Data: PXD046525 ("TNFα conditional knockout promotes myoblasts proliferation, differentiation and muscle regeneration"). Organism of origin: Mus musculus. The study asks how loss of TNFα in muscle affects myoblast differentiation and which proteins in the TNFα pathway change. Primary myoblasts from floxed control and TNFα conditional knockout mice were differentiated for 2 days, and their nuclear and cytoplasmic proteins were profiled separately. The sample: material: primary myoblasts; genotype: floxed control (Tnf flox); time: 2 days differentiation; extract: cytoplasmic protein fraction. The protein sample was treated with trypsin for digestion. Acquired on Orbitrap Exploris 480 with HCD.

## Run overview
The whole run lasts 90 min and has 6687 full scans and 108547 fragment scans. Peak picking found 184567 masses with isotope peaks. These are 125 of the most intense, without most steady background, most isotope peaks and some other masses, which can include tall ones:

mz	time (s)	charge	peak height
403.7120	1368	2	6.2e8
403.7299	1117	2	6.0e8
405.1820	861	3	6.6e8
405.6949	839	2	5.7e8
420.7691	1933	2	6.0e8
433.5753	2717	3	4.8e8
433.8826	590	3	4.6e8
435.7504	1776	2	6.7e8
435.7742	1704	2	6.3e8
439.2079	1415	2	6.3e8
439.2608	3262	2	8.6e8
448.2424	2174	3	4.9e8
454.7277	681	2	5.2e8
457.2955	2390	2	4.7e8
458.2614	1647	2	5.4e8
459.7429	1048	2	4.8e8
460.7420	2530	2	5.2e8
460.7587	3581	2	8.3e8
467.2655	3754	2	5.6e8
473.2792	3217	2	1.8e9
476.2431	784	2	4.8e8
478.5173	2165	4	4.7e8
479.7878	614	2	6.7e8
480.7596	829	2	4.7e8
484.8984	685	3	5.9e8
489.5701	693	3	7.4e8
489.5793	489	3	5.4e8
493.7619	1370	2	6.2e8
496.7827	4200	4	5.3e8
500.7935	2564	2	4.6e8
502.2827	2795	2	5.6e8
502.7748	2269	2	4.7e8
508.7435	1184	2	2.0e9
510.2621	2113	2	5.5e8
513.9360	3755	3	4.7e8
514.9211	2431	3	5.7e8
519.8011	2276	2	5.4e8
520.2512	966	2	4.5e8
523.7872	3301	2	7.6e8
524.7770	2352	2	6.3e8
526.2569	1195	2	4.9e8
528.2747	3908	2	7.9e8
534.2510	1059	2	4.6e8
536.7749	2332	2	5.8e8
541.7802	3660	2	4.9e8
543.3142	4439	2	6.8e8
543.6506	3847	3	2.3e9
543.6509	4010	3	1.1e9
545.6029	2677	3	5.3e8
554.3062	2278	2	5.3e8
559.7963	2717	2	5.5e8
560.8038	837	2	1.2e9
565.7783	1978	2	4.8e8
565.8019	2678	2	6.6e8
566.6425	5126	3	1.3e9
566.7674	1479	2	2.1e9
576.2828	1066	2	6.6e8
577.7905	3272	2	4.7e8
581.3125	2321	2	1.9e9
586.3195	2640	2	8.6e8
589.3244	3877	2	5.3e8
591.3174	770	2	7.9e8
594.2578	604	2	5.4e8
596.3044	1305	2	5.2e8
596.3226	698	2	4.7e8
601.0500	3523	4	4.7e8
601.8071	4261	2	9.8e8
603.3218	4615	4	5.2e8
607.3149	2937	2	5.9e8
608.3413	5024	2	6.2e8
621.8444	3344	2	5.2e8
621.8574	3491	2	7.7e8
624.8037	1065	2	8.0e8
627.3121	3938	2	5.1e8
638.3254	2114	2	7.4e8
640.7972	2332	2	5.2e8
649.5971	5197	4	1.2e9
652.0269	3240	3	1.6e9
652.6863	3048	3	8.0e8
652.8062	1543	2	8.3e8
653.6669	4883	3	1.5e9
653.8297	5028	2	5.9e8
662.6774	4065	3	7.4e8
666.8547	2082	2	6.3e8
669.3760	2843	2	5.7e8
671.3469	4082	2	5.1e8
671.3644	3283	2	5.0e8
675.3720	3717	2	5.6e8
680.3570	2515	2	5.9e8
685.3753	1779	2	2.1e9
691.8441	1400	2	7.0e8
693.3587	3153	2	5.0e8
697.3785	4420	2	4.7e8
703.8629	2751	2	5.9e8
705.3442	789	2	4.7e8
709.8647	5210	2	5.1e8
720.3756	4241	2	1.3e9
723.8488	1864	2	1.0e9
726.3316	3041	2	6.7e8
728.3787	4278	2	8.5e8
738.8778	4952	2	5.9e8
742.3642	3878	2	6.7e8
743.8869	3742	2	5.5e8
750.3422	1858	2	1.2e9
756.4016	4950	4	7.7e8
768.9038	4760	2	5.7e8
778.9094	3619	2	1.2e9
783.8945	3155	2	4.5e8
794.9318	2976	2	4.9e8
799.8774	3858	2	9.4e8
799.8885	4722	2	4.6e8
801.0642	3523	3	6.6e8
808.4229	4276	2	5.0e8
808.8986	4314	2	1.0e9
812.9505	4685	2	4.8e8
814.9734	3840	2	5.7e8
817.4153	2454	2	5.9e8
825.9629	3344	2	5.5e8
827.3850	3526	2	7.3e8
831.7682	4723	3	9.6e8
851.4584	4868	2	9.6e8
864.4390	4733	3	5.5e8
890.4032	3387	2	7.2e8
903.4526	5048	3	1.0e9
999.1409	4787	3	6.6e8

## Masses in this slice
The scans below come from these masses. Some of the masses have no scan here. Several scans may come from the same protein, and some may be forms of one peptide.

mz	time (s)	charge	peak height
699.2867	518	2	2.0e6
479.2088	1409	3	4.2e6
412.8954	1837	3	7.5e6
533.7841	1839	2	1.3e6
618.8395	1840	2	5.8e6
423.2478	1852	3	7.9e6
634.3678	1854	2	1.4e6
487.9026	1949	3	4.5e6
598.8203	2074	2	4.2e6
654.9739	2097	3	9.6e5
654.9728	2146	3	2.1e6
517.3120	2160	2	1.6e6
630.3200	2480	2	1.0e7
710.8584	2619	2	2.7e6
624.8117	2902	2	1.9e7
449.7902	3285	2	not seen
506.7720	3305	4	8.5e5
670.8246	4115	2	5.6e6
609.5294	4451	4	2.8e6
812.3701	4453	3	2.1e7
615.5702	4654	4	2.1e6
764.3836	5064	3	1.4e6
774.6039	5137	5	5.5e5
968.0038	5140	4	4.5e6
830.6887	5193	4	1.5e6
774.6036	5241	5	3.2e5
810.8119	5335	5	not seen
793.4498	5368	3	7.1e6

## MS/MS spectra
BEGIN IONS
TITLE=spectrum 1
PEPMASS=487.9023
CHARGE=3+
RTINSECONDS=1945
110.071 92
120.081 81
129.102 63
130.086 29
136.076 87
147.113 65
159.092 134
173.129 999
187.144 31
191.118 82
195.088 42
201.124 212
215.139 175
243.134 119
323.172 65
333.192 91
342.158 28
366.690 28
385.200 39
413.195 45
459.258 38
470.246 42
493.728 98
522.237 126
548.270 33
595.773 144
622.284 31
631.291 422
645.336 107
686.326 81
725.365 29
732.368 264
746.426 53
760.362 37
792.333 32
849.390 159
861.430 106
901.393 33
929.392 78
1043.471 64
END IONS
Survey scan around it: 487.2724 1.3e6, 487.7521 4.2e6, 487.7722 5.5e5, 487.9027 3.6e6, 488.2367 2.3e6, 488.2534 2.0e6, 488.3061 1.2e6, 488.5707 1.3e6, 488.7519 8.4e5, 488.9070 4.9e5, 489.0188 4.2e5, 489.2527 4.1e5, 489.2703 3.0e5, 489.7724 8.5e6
Peptide matches:
#1 SLAFGHYSEHWK: 0.99
Matched peaks: 147.113 -> y1; 333.192 -> y2; 686.326 -> y5; 849.390 -> y6; 493.728 -> y7 2+; 1043.471 -> y8; 522.237 -> y8 2+; 595.773 -> y9 2+; 631.291 -> y10 2+; 201.124 -> b2; 129.102 -> y1-H2O; 130.086 -> y1-NH3; 622.284 -> y10-H2O 2+; 173.129 -> a2; 195.088 -> internal GH; 342.158 -> internal FGH; 413.195 -> internal AFGH; 110.071 -> imm H; 120.081 -> imm F; 136.076 -> imm Y; 159.092 -> imm W

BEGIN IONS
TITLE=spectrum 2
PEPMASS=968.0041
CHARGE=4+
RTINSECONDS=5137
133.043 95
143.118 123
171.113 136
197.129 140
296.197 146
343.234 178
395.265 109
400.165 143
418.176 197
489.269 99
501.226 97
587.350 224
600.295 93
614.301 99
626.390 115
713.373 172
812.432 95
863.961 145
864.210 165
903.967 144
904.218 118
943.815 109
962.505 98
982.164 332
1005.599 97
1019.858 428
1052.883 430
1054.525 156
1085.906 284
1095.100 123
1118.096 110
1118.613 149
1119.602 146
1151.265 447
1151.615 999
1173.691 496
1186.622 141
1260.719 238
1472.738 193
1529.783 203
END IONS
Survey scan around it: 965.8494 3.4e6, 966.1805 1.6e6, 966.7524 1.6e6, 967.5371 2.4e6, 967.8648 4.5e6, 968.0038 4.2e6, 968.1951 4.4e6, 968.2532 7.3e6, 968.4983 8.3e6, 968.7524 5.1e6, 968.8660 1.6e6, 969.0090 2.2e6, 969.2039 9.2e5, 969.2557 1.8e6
Peptide matches:
#1 LGSC[Carbamidomethyl]PVVVLN[Deamidated]GESAIHQALVQQGSIFADRPPFASFR: 0.80
Matched peaks: 489.269 -> y8 2+; 1118.096 -> y20 2+; 1186.622 -> y21 2+; 943.815 -> y26 3+; 1472.738 -> y27 2+; 982.164 -> y27 3+; 1019.858 -> y28 3+; 1052.883 -> y29 3+; 1085.906 -> y30 3+; 1151.265 -> y32 3+; 171.113 -> b2; 418.176 -> b4; 614.301 -> b6; 713.373 -> b7; 812.432 -> b8; 1151.615 -> b22 2+; 903.967 -> y16-NH3 2+; 400.165 -> b4-H2O; 143.118 -> a2; 197.129 -> internal PV; 296.197 -> internal PVV; 395.265 -> internal PVVV; 133.043 -> imm C(cam)

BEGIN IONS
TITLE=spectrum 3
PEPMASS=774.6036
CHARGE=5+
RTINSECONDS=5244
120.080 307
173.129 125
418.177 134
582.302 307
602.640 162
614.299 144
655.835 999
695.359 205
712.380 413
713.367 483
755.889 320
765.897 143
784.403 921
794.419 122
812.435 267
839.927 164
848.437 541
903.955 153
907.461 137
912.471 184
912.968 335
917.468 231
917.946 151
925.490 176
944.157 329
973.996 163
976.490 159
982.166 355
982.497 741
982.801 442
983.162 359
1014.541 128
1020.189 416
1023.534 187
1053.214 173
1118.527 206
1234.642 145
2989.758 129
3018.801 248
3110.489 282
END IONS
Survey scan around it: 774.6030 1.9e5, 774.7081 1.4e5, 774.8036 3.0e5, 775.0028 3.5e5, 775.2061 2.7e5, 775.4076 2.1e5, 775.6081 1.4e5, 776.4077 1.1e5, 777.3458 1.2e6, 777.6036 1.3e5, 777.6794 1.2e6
Peptide matches:
#1 LGSC[Carbamidomethyl]PVVVLN[Deamidated]GESAIHQALVQQGSIFADRPPFASFR: 0.75
Matched peaks: 582.302 -> y10 2+; 655.835 -> y11 2+; 712.380 -> y12 2+; 755.889 -> y13 2+; 784.403 -> y14 2+; 848.437 -> y15 2+; 912.471 -> y16 2+; 982.166 -> y27 3+; 418.177 -> b4; 614.299 -> b6; 713.367 -> b7; 812.435 -> b8; 917.468 -> b18 2+; 973.996 -> b19 2+; 1023.534 -> b20 2+; 839.927 -> y15-NH3 2+; 903.955 -> y16-NH3 2+; 1234.642 -> y22-NH3 2+; 695.359 -> b7-H2O; 794.419 -> b8-H2O; 1014.541 -> b20-H2O 2+; 120.080 -> imm F; 912.968 -> y16 2+ isotope; 982.497 -> y27 3+ isotope

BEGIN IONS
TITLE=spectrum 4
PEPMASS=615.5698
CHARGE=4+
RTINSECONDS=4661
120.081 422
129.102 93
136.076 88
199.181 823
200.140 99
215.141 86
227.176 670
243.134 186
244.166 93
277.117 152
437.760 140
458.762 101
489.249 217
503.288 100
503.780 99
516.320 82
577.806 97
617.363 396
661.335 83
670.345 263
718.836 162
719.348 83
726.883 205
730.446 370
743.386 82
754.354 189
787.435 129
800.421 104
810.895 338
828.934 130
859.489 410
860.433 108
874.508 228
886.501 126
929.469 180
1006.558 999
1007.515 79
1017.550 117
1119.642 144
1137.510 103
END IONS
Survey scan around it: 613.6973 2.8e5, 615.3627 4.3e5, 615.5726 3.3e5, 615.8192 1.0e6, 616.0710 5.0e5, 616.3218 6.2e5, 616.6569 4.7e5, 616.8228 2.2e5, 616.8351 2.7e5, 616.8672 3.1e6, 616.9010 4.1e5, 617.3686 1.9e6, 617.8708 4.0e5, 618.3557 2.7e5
Peptide matches:
#1 KC[Carbamidomethyl]TVIGGSGFLGQHMVEQLLER: 0.90
Matched peaks: 787.435 -> y6; 886.501 -> y7; 1017.550 -> y8; 577.806 -> y9 2+; 670.345 -> y11 2+; 726.883 -> y12 2+; 800.421 -> y13 2+; 828.934 -> y14 2+; 929.469 -> y17 2+; 489.249 -> b4; 860.433 -> b9; 661.335 -> y11-H2O 2+; 120.081 -> imm F

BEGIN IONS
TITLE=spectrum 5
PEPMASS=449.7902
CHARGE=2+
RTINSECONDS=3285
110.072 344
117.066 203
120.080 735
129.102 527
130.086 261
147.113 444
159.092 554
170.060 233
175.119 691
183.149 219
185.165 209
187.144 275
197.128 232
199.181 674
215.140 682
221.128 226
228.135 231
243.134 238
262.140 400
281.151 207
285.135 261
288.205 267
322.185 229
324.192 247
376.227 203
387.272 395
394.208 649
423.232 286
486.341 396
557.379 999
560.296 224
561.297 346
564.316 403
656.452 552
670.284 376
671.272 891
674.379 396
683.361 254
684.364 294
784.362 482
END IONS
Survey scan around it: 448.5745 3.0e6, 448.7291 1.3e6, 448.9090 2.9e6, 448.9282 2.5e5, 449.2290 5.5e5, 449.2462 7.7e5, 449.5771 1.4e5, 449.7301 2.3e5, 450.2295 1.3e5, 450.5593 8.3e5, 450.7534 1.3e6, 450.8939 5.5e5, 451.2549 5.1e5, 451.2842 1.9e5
Peptide matches:
#1 ELVAVLVR: 0.99
Matched peaks: 175.119 -> y1; 387.272 -> y3; 486.341 -> y4; 557.379 -> y5; 656.452 -> y6; 243.134 -> b2; 324.192 -> b3-H2O; 215.140 -> a2

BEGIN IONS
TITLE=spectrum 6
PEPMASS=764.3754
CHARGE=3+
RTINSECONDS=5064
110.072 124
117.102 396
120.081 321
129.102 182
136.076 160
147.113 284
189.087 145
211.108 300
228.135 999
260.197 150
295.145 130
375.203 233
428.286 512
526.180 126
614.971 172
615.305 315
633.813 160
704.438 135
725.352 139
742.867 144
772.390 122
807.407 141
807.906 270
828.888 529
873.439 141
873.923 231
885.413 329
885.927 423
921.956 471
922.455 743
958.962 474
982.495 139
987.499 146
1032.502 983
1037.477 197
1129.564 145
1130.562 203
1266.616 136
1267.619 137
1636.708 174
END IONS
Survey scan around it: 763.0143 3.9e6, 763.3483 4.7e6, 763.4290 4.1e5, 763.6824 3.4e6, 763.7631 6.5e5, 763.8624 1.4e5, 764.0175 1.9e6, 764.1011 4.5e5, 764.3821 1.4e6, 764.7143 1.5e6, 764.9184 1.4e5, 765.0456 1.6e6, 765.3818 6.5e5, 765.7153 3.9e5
Peptide matches:
#1 VQFFIGDLC[Carbamidomethyl]NQQDLYPALK plus a sodium ion in place of a proton (+21.982 Da), site not determined: 0.90
Matched peaks: 147.113 -> y1; 260.197 -> y2; 428.286 -> y4; 704.438 -> y6; 742.867 -> y12 2+; 828.888 -> y14 2+; 958.962 -> y16 2+; 1032.502 -> y17 2+; 228.135 -> b2; 375.203 -> b3; 807.407 -> b7; 129.102 -> y1-H2O; 211.108 -> b2-NH3; 295.145 -> internal FF; 120.081 -> imm F; 136.076 -> imm Y

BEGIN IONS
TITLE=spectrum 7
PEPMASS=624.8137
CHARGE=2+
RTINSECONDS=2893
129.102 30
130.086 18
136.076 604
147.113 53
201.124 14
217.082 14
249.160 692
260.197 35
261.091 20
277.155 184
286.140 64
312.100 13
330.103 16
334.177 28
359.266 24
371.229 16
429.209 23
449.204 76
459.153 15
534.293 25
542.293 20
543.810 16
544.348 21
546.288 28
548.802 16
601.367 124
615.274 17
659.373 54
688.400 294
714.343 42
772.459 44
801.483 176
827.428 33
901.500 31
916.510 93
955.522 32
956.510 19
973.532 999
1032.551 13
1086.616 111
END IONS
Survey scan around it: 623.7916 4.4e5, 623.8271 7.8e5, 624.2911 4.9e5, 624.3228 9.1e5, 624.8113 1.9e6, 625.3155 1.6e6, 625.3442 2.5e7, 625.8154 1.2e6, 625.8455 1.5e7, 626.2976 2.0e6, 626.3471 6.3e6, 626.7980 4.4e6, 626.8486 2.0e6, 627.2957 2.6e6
Peptide matches:
#1 ESMELLDNAVK: 0.90
Matched peaks: 147.113 -> y1; 546.288 -> y5; 659.373 -> y6; 772.459 -> y7; 901.500 -> y8; 217.082 -> b2; 129.102 -> y1-H2O; 130.086 -> y1-NH3; 459.153 -> b4-H2O
Likely also present: YLGDLSGGQVLK, 2+, precursor 625.35. Ions: 260.197 -> y2; 277.155 -> b2; 334.177 -> b3; 359.266 -> y3; 449.204 -> b4; 544.348 -> y5; 601.367 -> y6; 688.400 -> y7; 801.483 -> y8; 916.510 -> y9; 973.532 -> y10; 1086.616 -> y11

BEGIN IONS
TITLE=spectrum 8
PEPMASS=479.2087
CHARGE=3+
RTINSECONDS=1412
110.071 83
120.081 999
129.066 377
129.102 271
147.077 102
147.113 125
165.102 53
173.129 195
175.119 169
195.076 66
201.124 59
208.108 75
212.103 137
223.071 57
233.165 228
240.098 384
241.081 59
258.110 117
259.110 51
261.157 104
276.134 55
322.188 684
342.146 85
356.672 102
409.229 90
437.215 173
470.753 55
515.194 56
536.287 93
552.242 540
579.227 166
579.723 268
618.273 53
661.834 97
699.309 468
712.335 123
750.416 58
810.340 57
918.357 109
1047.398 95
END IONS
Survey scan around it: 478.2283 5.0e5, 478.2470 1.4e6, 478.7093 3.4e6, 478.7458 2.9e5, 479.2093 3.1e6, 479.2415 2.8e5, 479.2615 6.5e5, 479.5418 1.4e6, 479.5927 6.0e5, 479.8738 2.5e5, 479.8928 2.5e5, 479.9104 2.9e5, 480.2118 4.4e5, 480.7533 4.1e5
Peptide matches:
#1 LFQECCPHSTDR: 0.80
Matched peaks: 175.119 -> y1; 712.335 -> y6; 356.672 -> y6 2+; 918.357 -> y8; 1047.398 -> y9; 261.157 -> b2; 515.194 -> y9-H2O 2+; 579.227 -> y10-H2O 2+; 579.723 -> y10-NH3 2+; 233.165 -> a2; 110.071 -> imm H; 120.081 -> imm F

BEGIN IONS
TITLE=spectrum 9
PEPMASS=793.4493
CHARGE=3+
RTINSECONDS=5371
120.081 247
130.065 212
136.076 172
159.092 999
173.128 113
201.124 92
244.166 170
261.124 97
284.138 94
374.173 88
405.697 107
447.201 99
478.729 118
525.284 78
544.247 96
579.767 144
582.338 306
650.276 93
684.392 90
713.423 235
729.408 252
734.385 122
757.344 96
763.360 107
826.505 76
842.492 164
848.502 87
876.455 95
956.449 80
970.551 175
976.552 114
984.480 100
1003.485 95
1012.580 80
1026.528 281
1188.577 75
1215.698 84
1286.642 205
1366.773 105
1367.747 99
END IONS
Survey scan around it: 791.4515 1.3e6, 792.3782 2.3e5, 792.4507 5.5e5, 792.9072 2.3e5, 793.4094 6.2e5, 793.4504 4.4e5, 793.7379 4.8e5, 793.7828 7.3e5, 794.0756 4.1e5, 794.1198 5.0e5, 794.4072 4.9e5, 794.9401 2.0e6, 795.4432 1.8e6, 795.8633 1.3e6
Peptide matches:
#1 TVGAGSLVDVLPWLQLFPNPVR: 0.90
Matched peaks: 582.338 -> y5; 729.408 -> y6; 842.492 -> y7; 970.551 -> y8; 1366.773 -> y11; 201.124 -> b2; 1012.580 -> b11; 173.128 -> a2; 284.138 -> internal PW; 525.284 -> internal PWLQ; 120.081 -> imm F; 159.092 -> imm W

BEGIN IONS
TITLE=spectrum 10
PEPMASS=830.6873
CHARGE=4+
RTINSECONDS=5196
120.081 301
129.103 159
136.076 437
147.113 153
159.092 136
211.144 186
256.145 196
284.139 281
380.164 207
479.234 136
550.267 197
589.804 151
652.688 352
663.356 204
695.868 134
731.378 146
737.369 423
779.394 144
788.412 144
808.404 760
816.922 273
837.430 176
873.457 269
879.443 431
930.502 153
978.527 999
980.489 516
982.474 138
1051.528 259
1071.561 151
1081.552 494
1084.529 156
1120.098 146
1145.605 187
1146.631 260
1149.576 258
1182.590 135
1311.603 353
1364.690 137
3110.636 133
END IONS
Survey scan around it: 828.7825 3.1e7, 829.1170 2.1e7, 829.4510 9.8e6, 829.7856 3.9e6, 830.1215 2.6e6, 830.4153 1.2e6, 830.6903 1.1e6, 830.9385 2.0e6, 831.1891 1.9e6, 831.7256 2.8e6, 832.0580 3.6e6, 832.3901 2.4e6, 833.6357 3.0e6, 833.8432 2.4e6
Peptide matches:
#1 KPWSSPPGPFPWPLIGNAAAVGQASHLYFAR: 0.90
Matched peaks: 1149.576 -> y10; 695.868 -> y13 2+; 788.412 -> y15 2+; 816.922 -> y16 2+; 873.457 -> y17 2+; 978.527 -> y19 2+; 652.688 -> y19 3+; 1071.561 -> y20 2+; 1120.098 -> y21 2+; 837.430 -> b8; 1081.552 -> b10; 589.804 -> b11 2+; 1364.690 -> b12; 731.378 -> b13 2+; 808.404 -> y16-NH3 2+; 779.394 -> b14-NH3 2+; 211.144 -> internal PL; 256.145 -> internal PW-CO; 284.139 -> internal PW; 120.081 -> imm F; 136.076 -> imm Y; 159.092 -> imm W

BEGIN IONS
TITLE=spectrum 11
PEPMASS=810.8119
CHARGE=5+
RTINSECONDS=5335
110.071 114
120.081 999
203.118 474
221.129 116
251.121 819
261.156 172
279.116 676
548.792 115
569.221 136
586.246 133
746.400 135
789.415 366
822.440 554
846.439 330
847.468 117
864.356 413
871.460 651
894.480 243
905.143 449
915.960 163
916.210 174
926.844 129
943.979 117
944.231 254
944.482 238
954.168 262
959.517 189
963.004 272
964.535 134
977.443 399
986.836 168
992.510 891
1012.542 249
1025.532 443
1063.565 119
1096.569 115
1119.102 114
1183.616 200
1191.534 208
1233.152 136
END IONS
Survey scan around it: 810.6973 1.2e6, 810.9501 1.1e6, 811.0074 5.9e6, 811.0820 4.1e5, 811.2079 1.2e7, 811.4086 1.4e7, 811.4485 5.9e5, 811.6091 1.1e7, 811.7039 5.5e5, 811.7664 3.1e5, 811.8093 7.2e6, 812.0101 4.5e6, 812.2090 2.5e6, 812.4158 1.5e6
Peptide matches:
#1 FMIGNGENLVDFTFVENVVHGHILAAEHLSQDAALGGK: 0.90
Matched peaks: 261.156 -> y3; 846.439 -> y9; 959.517 -> y10; 1096.569 -> y11; 548.792 -> y11 2+; 894.480 -> y18 2+; 963.004 -> y19 2+; 1012.542 -> y20 2+; 1119.102 -> y22 2+; 746.400 -> y22 3+; 1183.616 -> y23 2+; 789.415 -> y23 3+; 1233.152 -> y24 2+; 822.440 -> y24 3+; 871.460 -> y25 3+; 905.143 -> y26 3+; 954.168 -> y27 3+; 992.510 -> y28 3+; 1025.532 -> y29 3+; 279.116 -> b2; 251.121 -> a2; 110.071 -> imm H; 120.081 -> imm F

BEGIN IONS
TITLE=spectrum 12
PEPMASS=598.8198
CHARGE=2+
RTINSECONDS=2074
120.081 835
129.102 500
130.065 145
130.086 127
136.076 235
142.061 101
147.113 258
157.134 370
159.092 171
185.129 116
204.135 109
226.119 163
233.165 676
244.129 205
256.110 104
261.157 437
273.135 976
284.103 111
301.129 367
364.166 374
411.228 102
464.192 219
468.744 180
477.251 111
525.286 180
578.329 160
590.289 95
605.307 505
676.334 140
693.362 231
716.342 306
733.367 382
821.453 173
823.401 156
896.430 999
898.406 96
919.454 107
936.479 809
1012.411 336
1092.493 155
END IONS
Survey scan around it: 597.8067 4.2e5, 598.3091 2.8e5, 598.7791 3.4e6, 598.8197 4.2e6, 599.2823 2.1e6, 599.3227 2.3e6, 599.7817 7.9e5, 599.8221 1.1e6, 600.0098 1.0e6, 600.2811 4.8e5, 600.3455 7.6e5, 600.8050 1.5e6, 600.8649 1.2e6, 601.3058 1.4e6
Peptide matches:
#1 FLDKDGFINK: 0.99
Matched peaks: 147.113 -> y1; 578.329 -> y5; 693.362 -> y6; 821.453 -> y7; 411.228 -> y7 2+; 525.286 -> y9 2+; 261.157 -> b2; 676.334 -> b6; 823.401 -> b7; 936.479 -> b8; 468.744 -> b8 2+; 129.102 -> y1-H2O; 130.086 -> y1-NH3; 244.129 -> y2-NH3; 919.454 -> b8-NH3; 233.165 -> a2; 120.081 -> imm F
Likely also present: NWYQGAIC[Carbamidomethyl]GK, 2+, precursor 598.78. Ions: 204.135 -> y2; 301.129 -> b2; 364.166 -> y3; 464.192 -> b3; 477.251 -> y4; 605.307 -> y6; 733.367 -> y7; 896.430 -> y8

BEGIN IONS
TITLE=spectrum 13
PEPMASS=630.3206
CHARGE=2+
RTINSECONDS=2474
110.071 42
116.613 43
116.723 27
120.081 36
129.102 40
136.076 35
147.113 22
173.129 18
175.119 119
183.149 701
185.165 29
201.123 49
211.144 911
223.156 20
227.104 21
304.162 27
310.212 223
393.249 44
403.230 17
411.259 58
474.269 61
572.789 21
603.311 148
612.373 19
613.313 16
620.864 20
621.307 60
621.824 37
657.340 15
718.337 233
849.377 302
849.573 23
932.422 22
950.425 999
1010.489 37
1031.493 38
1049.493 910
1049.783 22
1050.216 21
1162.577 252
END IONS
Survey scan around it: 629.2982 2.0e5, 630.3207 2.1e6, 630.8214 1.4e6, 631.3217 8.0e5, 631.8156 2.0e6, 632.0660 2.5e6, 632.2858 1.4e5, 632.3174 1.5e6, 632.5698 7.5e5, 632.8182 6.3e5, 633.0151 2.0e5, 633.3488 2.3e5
Peptide matches:
#1 PLVTMDEAVER: 0.99
Matched peaks: 175.119 -> y1; 304.162 -> y2; 403.230 -> y3; 474.269 -> y4; 603.311 -> y5; 718.337 -> y6; 849.377 -> y7; 950.425 -> y8; 1049.493 -> y9; 1162.577 -> y10; 211.144 -> b2; 310.212 -> b3; 411.259 -> b4; 932.422 -> y8-H2O; 1031.493 -> y9-H2O; 572.789 -> y10-H2O 2+; 393.249 -> b4-H2O; 183.149 -> a2; 173.129 -> internal VT-CO; 201.123 -> internal VT

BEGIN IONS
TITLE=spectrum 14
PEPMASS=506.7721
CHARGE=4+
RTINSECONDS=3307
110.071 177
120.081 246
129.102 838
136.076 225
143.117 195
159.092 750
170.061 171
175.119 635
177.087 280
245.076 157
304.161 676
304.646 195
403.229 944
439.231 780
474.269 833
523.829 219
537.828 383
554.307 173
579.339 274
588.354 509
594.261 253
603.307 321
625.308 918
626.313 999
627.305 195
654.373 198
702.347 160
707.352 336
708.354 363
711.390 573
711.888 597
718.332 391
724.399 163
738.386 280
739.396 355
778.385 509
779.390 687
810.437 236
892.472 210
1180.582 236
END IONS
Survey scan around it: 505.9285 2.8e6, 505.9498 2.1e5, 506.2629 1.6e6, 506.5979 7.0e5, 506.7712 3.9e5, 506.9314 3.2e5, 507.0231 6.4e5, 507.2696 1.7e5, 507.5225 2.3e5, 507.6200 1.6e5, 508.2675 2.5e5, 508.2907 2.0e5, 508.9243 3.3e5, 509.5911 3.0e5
Against scan 13, the neutral mass is about 764.43 Da heavier. Shared peaks include scan 13's y1, y2, y3, y4, y5 and y6.
Peptide matches:
#1 KLFGYRPLVTMDEAVER: 0.99
Matched peaks: 175.119 -> y1; 304.161 -> y2; 403.229 -> y3; 474.269 -> y4; 603.307 -> y5; 718.332 -> y6; 537.828 -> b9 2+; 588.354 -> b10 2+; 711.390 -> b12 2+; 579.339 -> b10-H2O 2+; 120.081 -> imm F; 136.076 -> imm Y; 711.888 -> b12 2+ isotope
Likely also present: NLHGDGIALWYTR, 3+, precursor 505.93. Ions: 439.231 -> y3; 594.261 -> b6; 625.308 -> y4; 707.352 -> b7; 778.385 -> b8

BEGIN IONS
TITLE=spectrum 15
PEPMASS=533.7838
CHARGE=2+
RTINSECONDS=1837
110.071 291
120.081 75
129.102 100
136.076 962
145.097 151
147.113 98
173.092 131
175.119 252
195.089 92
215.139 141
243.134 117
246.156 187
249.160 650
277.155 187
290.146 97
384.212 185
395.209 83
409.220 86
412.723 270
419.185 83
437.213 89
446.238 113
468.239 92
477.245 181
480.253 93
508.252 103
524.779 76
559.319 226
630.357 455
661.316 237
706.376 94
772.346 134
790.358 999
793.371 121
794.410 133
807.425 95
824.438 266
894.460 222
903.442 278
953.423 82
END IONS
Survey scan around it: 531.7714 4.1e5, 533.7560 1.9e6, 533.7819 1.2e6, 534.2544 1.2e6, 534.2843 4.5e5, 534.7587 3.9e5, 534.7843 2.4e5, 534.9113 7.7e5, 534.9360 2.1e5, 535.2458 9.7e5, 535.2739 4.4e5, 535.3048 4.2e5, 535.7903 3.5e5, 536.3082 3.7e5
Peptide matches:
#1 LEGHALAEAR: 0.90
Matched peaks: 175.119 -> y1; 246.156 -> y2; 446.238 -> y4; 559.319 -> y5; 630.357 -> y6; 384.212 -> y7 2+; 824.438 -> y8; 412.723 -> y8 2+; 477.245 -> y9 2+; 243.134 -> b2; 437.213 -> b4; 508.252 -> b5; 468.239 -> y9-H2O 2+; 215.139 -> a2; 409.220 -> a4; 480.253 -> a5; 524.779 -> p-H2O 2+; 110.071 -> imm H

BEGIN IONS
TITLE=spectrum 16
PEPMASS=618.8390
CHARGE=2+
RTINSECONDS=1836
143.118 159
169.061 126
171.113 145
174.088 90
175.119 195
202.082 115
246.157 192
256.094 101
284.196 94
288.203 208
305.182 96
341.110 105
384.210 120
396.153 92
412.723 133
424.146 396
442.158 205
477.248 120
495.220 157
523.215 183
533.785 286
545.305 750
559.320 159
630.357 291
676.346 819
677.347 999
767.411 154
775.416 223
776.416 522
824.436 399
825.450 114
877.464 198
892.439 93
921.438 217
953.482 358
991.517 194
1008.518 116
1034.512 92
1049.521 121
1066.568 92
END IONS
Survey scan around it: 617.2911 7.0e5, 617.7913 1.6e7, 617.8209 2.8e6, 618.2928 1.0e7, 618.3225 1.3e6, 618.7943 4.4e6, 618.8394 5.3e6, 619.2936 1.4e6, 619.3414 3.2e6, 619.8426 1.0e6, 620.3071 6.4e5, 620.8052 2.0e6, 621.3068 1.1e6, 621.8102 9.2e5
Compared with scan 15, the neutral mass is about 170.11 Da heavier. The two peak together, so the shorter may have broken off the longer in the ion source. Recurring here: that scan's y1, y2, y5, y6, y7 2+, y8, y8 2+ and y9 2+.
Peptide matches:
#1 GLLEGHALAEAR: 0.99
Matched peaks: 175.119 -> y1; 246.157 -> y2; 559.320 -> y5; 630.357 -> y6; 767.411 -> y7; 384.210 -> y7 2+; 824.436 -> y8; 412.723 -> y8 2+; 953.482 -> y9; 477.248 -> y9 2+; 1066.568 -> y10; 533.785 -> y10 2+; 171.113 -> b2; 284.196 -> b3; 991.517 -> b10; 143.118 -> a2

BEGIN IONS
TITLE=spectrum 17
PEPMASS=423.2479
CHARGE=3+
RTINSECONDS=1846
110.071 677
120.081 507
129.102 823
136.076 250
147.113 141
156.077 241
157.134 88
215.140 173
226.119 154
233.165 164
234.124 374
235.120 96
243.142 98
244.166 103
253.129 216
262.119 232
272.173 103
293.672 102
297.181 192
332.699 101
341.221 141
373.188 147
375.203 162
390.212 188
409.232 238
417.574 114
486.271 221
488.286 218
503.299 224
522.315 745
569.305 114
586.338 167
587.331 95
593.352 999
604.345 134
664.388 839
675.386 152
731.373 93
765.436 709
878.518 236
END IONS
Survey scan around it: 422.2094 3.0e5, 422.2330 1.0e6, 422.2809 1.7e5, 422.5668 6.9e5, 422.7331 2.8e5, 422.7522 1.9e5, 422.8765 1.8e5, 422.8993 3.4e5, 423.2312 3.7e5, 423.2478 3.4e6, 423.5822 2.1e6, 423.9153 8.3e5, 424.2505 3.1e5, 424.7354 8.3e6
Peptide matches:
#1 KNFLTAAIRPH: 0.99
Matched peaks: 156.077 -> y1; 253.129 -> y2; 409.232 -> y3; 522.315 -> y4; 593.352 -> y5; 297.181 -> y5 2+; 664.388 -> y6; 332.699 -> y6 2+; 765.436 -> y7; 878.518 -> y8; 243.142 -> b2; 390.212 -> b3; 503.299 -> b4; 604.345 -> b5; 675.386 -> b6; 235.120 -> y2-H2O; 226.119 -> b2-NH3; 373.188 -> b3-NH3; 486.271 -> b4-NH3; 586.338 -> b5-H2O; 293.672 -> b5-H2O 2+; 417.574 -> p-NH3 3+; 215.140 -> internal LT; 234.124 -> internal NF-CO; 262.119 -> internal NF; 375.203 -> internal NFL; 110.071 -> imm H; 120.081 -> imm F

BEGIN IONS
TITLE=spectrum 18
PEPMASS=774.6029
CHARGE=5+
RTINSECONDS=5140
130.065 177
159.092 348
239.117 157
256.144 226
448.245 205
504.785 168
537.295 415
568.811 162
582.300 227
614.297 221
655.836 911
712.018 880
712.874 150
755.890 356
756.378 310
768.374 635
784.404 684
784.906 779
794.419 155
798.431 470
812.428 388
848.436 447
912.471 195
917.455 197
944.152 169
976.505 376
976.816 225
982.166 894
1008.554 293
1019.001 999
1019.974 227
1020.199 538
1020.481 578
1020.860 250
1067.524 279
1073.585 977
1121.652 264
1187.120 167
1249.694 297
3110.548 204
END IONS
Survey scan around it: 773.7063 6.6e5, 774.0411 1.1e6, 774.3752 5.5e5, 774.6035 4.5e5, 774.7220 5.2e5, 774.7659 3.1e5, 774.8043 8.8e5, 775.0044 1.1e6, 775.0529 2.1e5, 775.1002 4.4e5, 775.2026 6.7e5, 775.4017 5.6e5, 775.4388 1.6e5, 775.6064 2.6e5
Peptide matches:
#1 LGSC[Carbamidomethyl]PVVVLN[Deamidated]GESAIHQALVQQGSIFADRPPFASFR: 0.85
Matched peaks: 582.300 -> y10 2+; 655.836 -> y11 2+; 755.890 -> y13 2+; 784.404 -> y14 2+; 848.436 -> y15 2+; 912.471 -> y16 2+; 982.166 -> y27 3+; 614.297 -> b6; 812.428 -> b8; 917.455 -> b18 2+; 794.419 -> b8-H2O; 784.906 -> y14 2+ isotope

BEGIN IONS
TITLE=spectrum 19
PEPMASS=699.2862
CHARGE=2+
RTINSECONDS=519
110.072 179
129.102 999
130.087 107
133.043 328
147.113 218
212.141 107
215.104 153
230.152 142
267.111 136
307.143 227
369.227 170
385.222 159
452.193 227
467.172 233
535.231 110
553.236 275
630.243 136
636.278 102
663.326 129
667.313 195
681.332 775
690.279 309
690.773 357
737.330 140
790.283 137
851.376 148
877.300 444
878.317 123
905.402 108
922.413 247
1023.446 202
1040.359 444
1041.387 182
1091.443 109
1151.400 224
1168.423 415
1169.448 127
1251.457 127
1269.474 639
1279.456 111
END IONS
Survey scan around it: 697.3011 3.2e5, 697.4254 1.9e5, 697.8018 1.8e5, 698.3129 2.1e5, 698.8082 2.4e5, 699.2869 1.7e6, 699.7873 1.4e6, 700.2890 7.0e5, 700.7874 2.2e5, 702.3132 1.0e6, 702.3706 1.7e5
Peptide matches:
#1 KTQYSC[Carbamidomethyl]YC[Carbamidomethyl]C[Carbamidomethyl]K: 0.99
Matched peaks: 147.113 -> y1; 307.143 -> y2; 467.172 -> y3; 630.243 -> y4; 790.283 -> y5; 877.300 -> y6; 1040.359 -> y7; 1168.423 -> y8; 1269.474 -> y9; 230.152 -> b2; 1091.443 -> b8; 1251.457 -> b9; 129.102 -> y1-H2O; 130.087 -> y1-NH3; 1151.400 -> y8-NH3; 212.141 -> b2-H2O; 690.279 -> p-H2O 2+; 690.773 -> p-NH3 2+; 133.043 -> imm C(cam)

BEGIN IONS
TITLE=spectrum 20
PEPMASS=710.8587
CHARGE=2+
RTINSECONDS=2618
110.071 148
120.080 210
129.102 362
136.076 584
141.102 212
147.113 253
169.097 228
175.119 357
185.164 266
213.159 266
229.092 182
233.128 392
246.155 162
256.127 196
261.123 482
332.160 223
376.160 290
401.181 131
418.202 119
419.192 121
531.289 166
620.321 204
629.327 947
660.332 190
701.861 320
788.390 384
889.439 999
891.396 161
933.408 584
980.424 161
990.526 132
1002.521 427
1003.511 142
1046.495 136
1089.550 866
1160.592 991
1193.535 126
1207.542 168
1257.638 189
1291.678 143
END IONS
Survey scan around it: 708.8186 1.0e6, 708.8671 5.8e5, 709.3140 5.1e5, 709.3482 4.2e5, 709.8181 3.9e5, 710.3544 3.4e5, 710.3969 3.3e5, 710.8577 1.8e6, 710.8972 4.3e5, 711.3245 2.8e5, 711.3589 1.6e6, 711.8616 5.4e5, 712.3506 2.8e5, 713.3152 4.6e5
Peptide matches:
#1 YPASLTQELQDR: 0.99
Matched peaks: 175.119 -> y1; 418.202 -> y3; 531.289 -> y4; 660.332 -> y5; 788.390 -> y6; 889.439 -> y7; 1002.521 -> y8; 1089.550 -> y9; 1160.592 -> y10; 1257.638 -> y11; 629.327 -> y11 2+; 261.123 -> b2; 332.160 -> b3; 419.192 -> b4; 1003.511 -> b9; 620.321 -> y11-H2O 2+; 401.181 -> b4-H2O; 233.128 -> a2; 141.102 -> internal PA-CO; 169.097 -> internal PA; 256.127 -> internal PAS; 136.076 -> imm Y

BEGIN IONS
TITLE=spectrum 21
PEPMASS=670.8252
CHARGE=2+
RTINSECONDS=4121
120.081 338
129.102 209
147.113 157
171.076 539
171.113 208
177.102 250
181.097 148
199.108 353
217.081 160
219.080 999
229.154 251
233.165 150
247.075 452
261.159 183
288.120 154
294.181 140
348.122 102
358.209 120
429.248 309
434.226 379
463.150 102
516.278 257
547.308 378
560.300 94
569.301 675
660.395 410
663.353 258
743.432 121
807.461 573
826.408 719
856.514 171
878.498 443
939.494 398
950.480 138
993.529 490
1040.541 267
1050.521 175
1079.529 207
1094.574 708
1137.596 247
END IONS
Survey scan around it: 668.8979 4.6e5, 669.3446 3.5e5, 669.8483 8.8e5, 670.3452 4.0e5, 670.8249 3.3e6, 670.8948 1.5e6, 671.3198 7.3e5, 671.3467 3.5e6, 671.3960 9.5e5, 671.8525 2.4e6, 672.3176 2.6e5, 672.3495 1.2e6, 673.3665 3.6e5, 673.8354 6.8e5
Peptide matches:
#1 DMTDAFILSAEK: 0.99
Matched peaks: 147.113 -> y1; 434.226 -> y4; 547.308 -> y5; 660.395 -> y6; 807.461 -> y7; 878.498 -> y8; 993.529 -> y9; 1094.574 -> y10; 247.075 -> b2; 348.122 -> b3; 463.150 -> b4; 129.102 -> y1-H2O; 219.080 -> a2; 217.081 -> internal TD; 233.165 -> internal FI-CO; 261.159 -> internal FI; 288.120 -> internal TDA; 120.081 -> imm F
Likely also present: GFPTIYFSPANK, 2+, precursor 671.35. Ions: 429.248 -> y4; 516.278 -> y5; 826.408 -> b7; 939.494 -> y8; 1040.541 -> y9; 1137.596 -> y10

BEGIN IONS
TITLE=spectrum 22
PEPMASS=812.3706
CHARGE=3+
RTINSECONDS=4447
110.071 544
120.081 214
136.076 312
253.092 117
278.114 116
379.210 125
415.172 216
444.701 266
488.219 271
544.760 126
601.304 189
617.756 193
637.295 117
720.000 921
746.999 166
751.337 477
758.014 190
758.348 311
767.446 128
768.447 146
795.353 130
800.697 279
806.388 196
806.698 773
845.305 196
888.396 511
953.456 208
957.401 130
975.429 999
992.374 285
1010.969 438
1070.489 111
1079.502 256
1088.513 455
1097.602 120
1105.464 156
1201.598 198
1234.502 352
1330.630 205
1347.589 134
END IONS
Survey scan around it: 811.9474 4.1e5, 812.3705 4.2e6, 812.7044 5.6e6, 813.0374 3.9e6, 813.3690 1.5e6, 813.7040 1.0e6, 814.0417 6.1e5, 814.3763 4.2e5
Peptide matches:
#1 YNHDDAEFLELLSHNEEFGR: 0.99
Matched peaks: 379.210 -> y3; 637.295 -> y5; 751.337 -> y6; 888.396 -> y7; 444.701 -> y7 2+; 975.429 -> y8; 488.219 -> y8 2+; 1088.513 -> y9; 544.760 -> y9 2+; 1201.598 -> y10; 601.304 -> y10 2+; 1330.630 -> y11; 953.456 -> y16 2+; 1010.969 -> y17 2+; 1079.502 -> y18 2+; 720.000 -> y18 3+; 758.014 -> y19 3+; 278.114 -> b2; 415.172 -> b3; 845.305 -> b7; 992.374 -> b8; 1105.464 -> b9; 1234.502 -> b10; 617.756 -> b10 2+; 1347.589 -> b11; 806.698 -> p-NH3 3+; 253.092 -> internal HD; 110.071 -> imm H; 120.081 -> imm F; 136.076 -> imm Y; 758.348 -> y19 3+ isotope

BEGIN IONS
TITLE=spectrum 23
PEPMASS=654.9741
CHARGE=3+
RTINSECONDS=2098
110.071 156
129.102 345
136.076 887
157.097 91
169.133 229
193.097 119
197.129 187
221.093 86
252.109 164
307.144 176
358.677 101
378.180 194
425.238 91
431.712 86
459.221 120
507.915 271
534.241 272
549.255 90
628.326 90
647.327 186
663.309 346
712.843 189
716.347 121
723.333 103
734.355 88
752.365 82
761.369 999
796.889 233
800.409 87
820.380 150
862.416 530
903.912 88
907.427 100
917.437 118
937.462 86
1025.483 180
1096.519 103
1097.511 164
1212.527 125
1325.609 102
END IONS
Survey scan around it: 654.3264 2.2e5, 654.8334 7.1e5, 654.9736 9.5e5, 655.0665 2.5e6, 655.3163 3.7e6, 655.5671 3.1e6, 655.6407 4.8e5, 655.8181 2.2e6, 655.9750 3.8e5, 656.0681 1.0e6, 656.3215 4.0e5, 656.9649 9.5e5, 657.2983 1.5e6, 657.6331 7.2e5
Peptide matches:
#1 GVSTVFHC[Carbamidomethyl]ASPPPYSNN[Deamidated]K: 0.40
#2 GVSTVFHC[Carbamidomethyl]ASPPPYSN[Deamidated]NK: 0.20
Matched peaks (first sequence): 723.333 -> y6; 820.380 -> y7; 917.437 -> y8; 459.221 -> y8 2+; 903.912 -> y16 2+; 157.097 -> b2; 129.102 -> a2; 110.071 -> imm H; 136.076 -> imm Y

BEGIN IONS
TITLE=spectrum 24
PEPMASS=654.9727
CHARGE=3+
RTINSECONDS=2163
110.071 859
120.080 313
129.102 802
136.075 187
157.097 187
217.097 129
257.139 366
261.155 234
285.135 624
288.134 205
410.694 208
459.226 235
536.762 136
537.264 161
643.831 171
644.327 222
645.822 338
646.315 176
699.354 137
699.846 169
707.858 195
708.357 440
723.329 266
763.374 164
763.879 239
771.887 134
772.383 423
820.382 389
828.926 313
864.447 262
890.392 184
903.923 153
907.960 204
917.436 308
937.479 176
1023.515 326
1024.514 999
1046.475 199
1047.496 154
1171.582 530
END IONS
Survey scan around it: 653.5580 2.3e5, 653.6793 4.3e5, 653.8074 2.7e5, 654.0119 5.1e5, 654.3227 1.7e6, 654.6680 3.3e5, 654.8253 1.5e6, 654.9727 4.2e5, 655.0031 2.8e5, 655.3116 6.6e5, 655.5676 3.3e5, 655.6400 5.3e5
Peptide matches:
#1 GVSTVFHC[Carbamidomethyl]ASPPPYSN[Deamidated]NK: 0.80
Matched peaks: 261.155 -> y2; 723.329 -> y6; 820.382 -> y7; 410.694 -> y7 2+; 917.436 -> y8; 157.097 -> b2; 1046.475 -> b10; 129.102 -> a2; 110.071 -> imm H; 120.080 -> imm F; 136.075 -> imm Y

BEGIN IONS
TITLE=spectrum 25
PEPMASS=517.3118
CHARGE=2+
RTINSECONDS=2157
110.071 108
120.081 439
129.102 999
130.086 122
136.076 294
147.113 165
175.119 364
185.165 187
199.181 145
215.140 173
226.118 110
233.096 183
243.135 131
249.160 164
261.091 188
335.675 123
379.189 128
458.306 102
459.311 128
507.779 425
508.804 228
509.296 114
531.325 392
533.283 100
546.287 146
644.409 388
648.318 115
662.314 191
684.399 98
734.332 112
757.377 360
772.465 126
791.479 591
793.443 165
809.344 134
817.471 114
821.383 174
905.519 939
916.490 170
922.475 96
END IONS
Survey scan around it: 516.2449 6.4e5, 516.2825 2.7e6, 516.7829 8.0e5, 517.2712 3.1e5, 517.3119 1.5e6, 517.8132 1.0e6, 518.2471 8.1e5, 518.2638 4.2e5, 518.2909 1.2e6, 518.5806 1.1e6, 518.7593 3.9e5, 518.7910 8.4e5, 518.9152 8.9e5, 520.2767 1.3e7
Relative to scan 17, this peptide measures about 234.11 Da lighter. Moved by the same mass: that scan's y3 to 175.119 (y1 here), y7 to 531.325 (y5 here), y8 to 644.409 (y6 here).
Peptide matches:
#1 KNFLTAAIR: 0.99
Matched peaks: 175.119 -> y1; 531.325 -> y5; 644.409 -> y6; 791.479 -> y7; 905.519 -> y8; 226.118 -> b2-NH3; 508.804 -> p-NH3 2+; 120.081 -> imm F

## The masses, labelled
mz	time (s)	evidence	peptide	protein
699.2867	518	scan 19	KTQYSC[Carbamidomethyl]YC[Carbamidomethyl]C[Carbamidomethyl]K	Tes
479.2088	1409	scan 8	LFQECCPHSTDR (uncertain)	Hnrnpk, if the peptide is right
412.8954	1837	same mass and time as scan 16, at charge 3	GLLEGHALAEAR	Cyp1b1
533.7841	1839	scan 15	LEGHALAEAR	Cyp1b1
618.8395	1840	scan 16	GLLEGHALAEAR	Cyp1b1
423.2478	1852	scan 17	KNFLTAAIRPH	Nsdhl
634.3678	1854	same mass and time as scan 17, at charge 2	KNFLTAAIRPH	Nsdhl
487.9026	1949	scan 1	SLAFGHYSEHWK	Cyp1b1
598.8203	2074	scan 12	FLDKDGFINK	Cyp1b1
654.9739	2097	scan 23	GVSTVFHC[Carbamidomethyl]ASPPPYSNN[Deamidated]K (only a guess)	Nsdhl, if the peptide is right
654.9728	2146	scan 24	GVSTVFHC[Carbamidomethyl]ASPPPYSN[Deamidated]NK (uncertain)	Nsdhl, if the peptide is right
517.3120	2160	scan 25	KNFLTAAIR	Nsdhl
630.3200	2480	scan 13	PLVTMDEAVER	Nsdhl
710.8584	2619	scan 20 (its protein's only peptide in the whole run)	YPASLTQELQDR	Parp9 (rests on one peptide)
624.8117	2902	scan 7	ESMELLDNAVK	Cyp1b1
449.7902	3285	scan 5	ELVAVLVR	Cyp1b1
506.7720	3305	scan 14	KLFGYRPLVTMDEAVER	Nsdhl
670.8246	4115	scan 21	DMTDAFILSAEK	Cyp1b1
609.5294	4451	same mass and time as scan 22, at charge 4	YNHDDAEFLELLSHNEEFGR	Cyp1b1
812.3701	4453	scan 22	YNHDDAEFLELLSHNEEFGR	Cyp1b1
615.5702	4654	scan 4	KC[Carbamidomethyl]TVIGGSGFLGQHMVEQLLER	Nsdhl
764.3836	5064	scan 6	VQFFIGDLC[Carbamidomethyl]NQQDLYPALK plus a sodium ion in place of a proton (+21.982 Da), site not determined	Nsdhl
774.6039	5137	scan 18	LGSC[Carbamidomethyl]PVVVLN[Deamidated]GESAIHQALVQQGSIFADRPPFASFR	Cyp1b1
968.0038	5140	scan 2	LGSC[Carbamidomethyl]PVVVLN[Deamidated]GESAIHQALVQQGSIFADRPPFASFR (uncertain)	Cyp1b1, if the peptide is right
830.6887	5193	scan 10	KPWSSPPGPFPWPLIGNAAAVGQASHLYFAR	Cyp1b1
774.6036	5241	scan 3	LGSC[Carbamidomethyl]PVVVLN[Deamidated]GESAIHQALVQQGSIFADRPPFASFR (uncertain)	Cyp1b1, if the peptide is right
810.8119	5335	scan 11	FMIGNGENLVDFTFVENVVHGHILAAEHLSQDAALGGK	Nsdhl
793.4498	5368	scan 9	TVGAGSLVDVLPWLQLFPNPVR	Cyp1b1

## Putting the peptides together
- Scans 1, 5, 7, 9, 10, 12, 15, 16, 18, 21 and 22: 11 peptides of Cytochrome P450 1B1 (Cyp1b1, Q64429). These scans cover residues 46-76, 89-124, 131-142, 164-183, 214-255, 291-302, 445-454 and 524-534 of its 543 residues. Scans 2 and 3 may belong here too.
- Scans 4, 6, 11, 13, 14, 17 and 25: 7 peptides of Sterol-4-alpha-carboxylate 3-dehydrogenase, decarboxylating (Nsdhl, Q9R1J0). These scans cover residues 28-49, 67-85, 180-190, 215-252 and 334-350 of its 362 residues. Scans 23 and 24 may belong here too.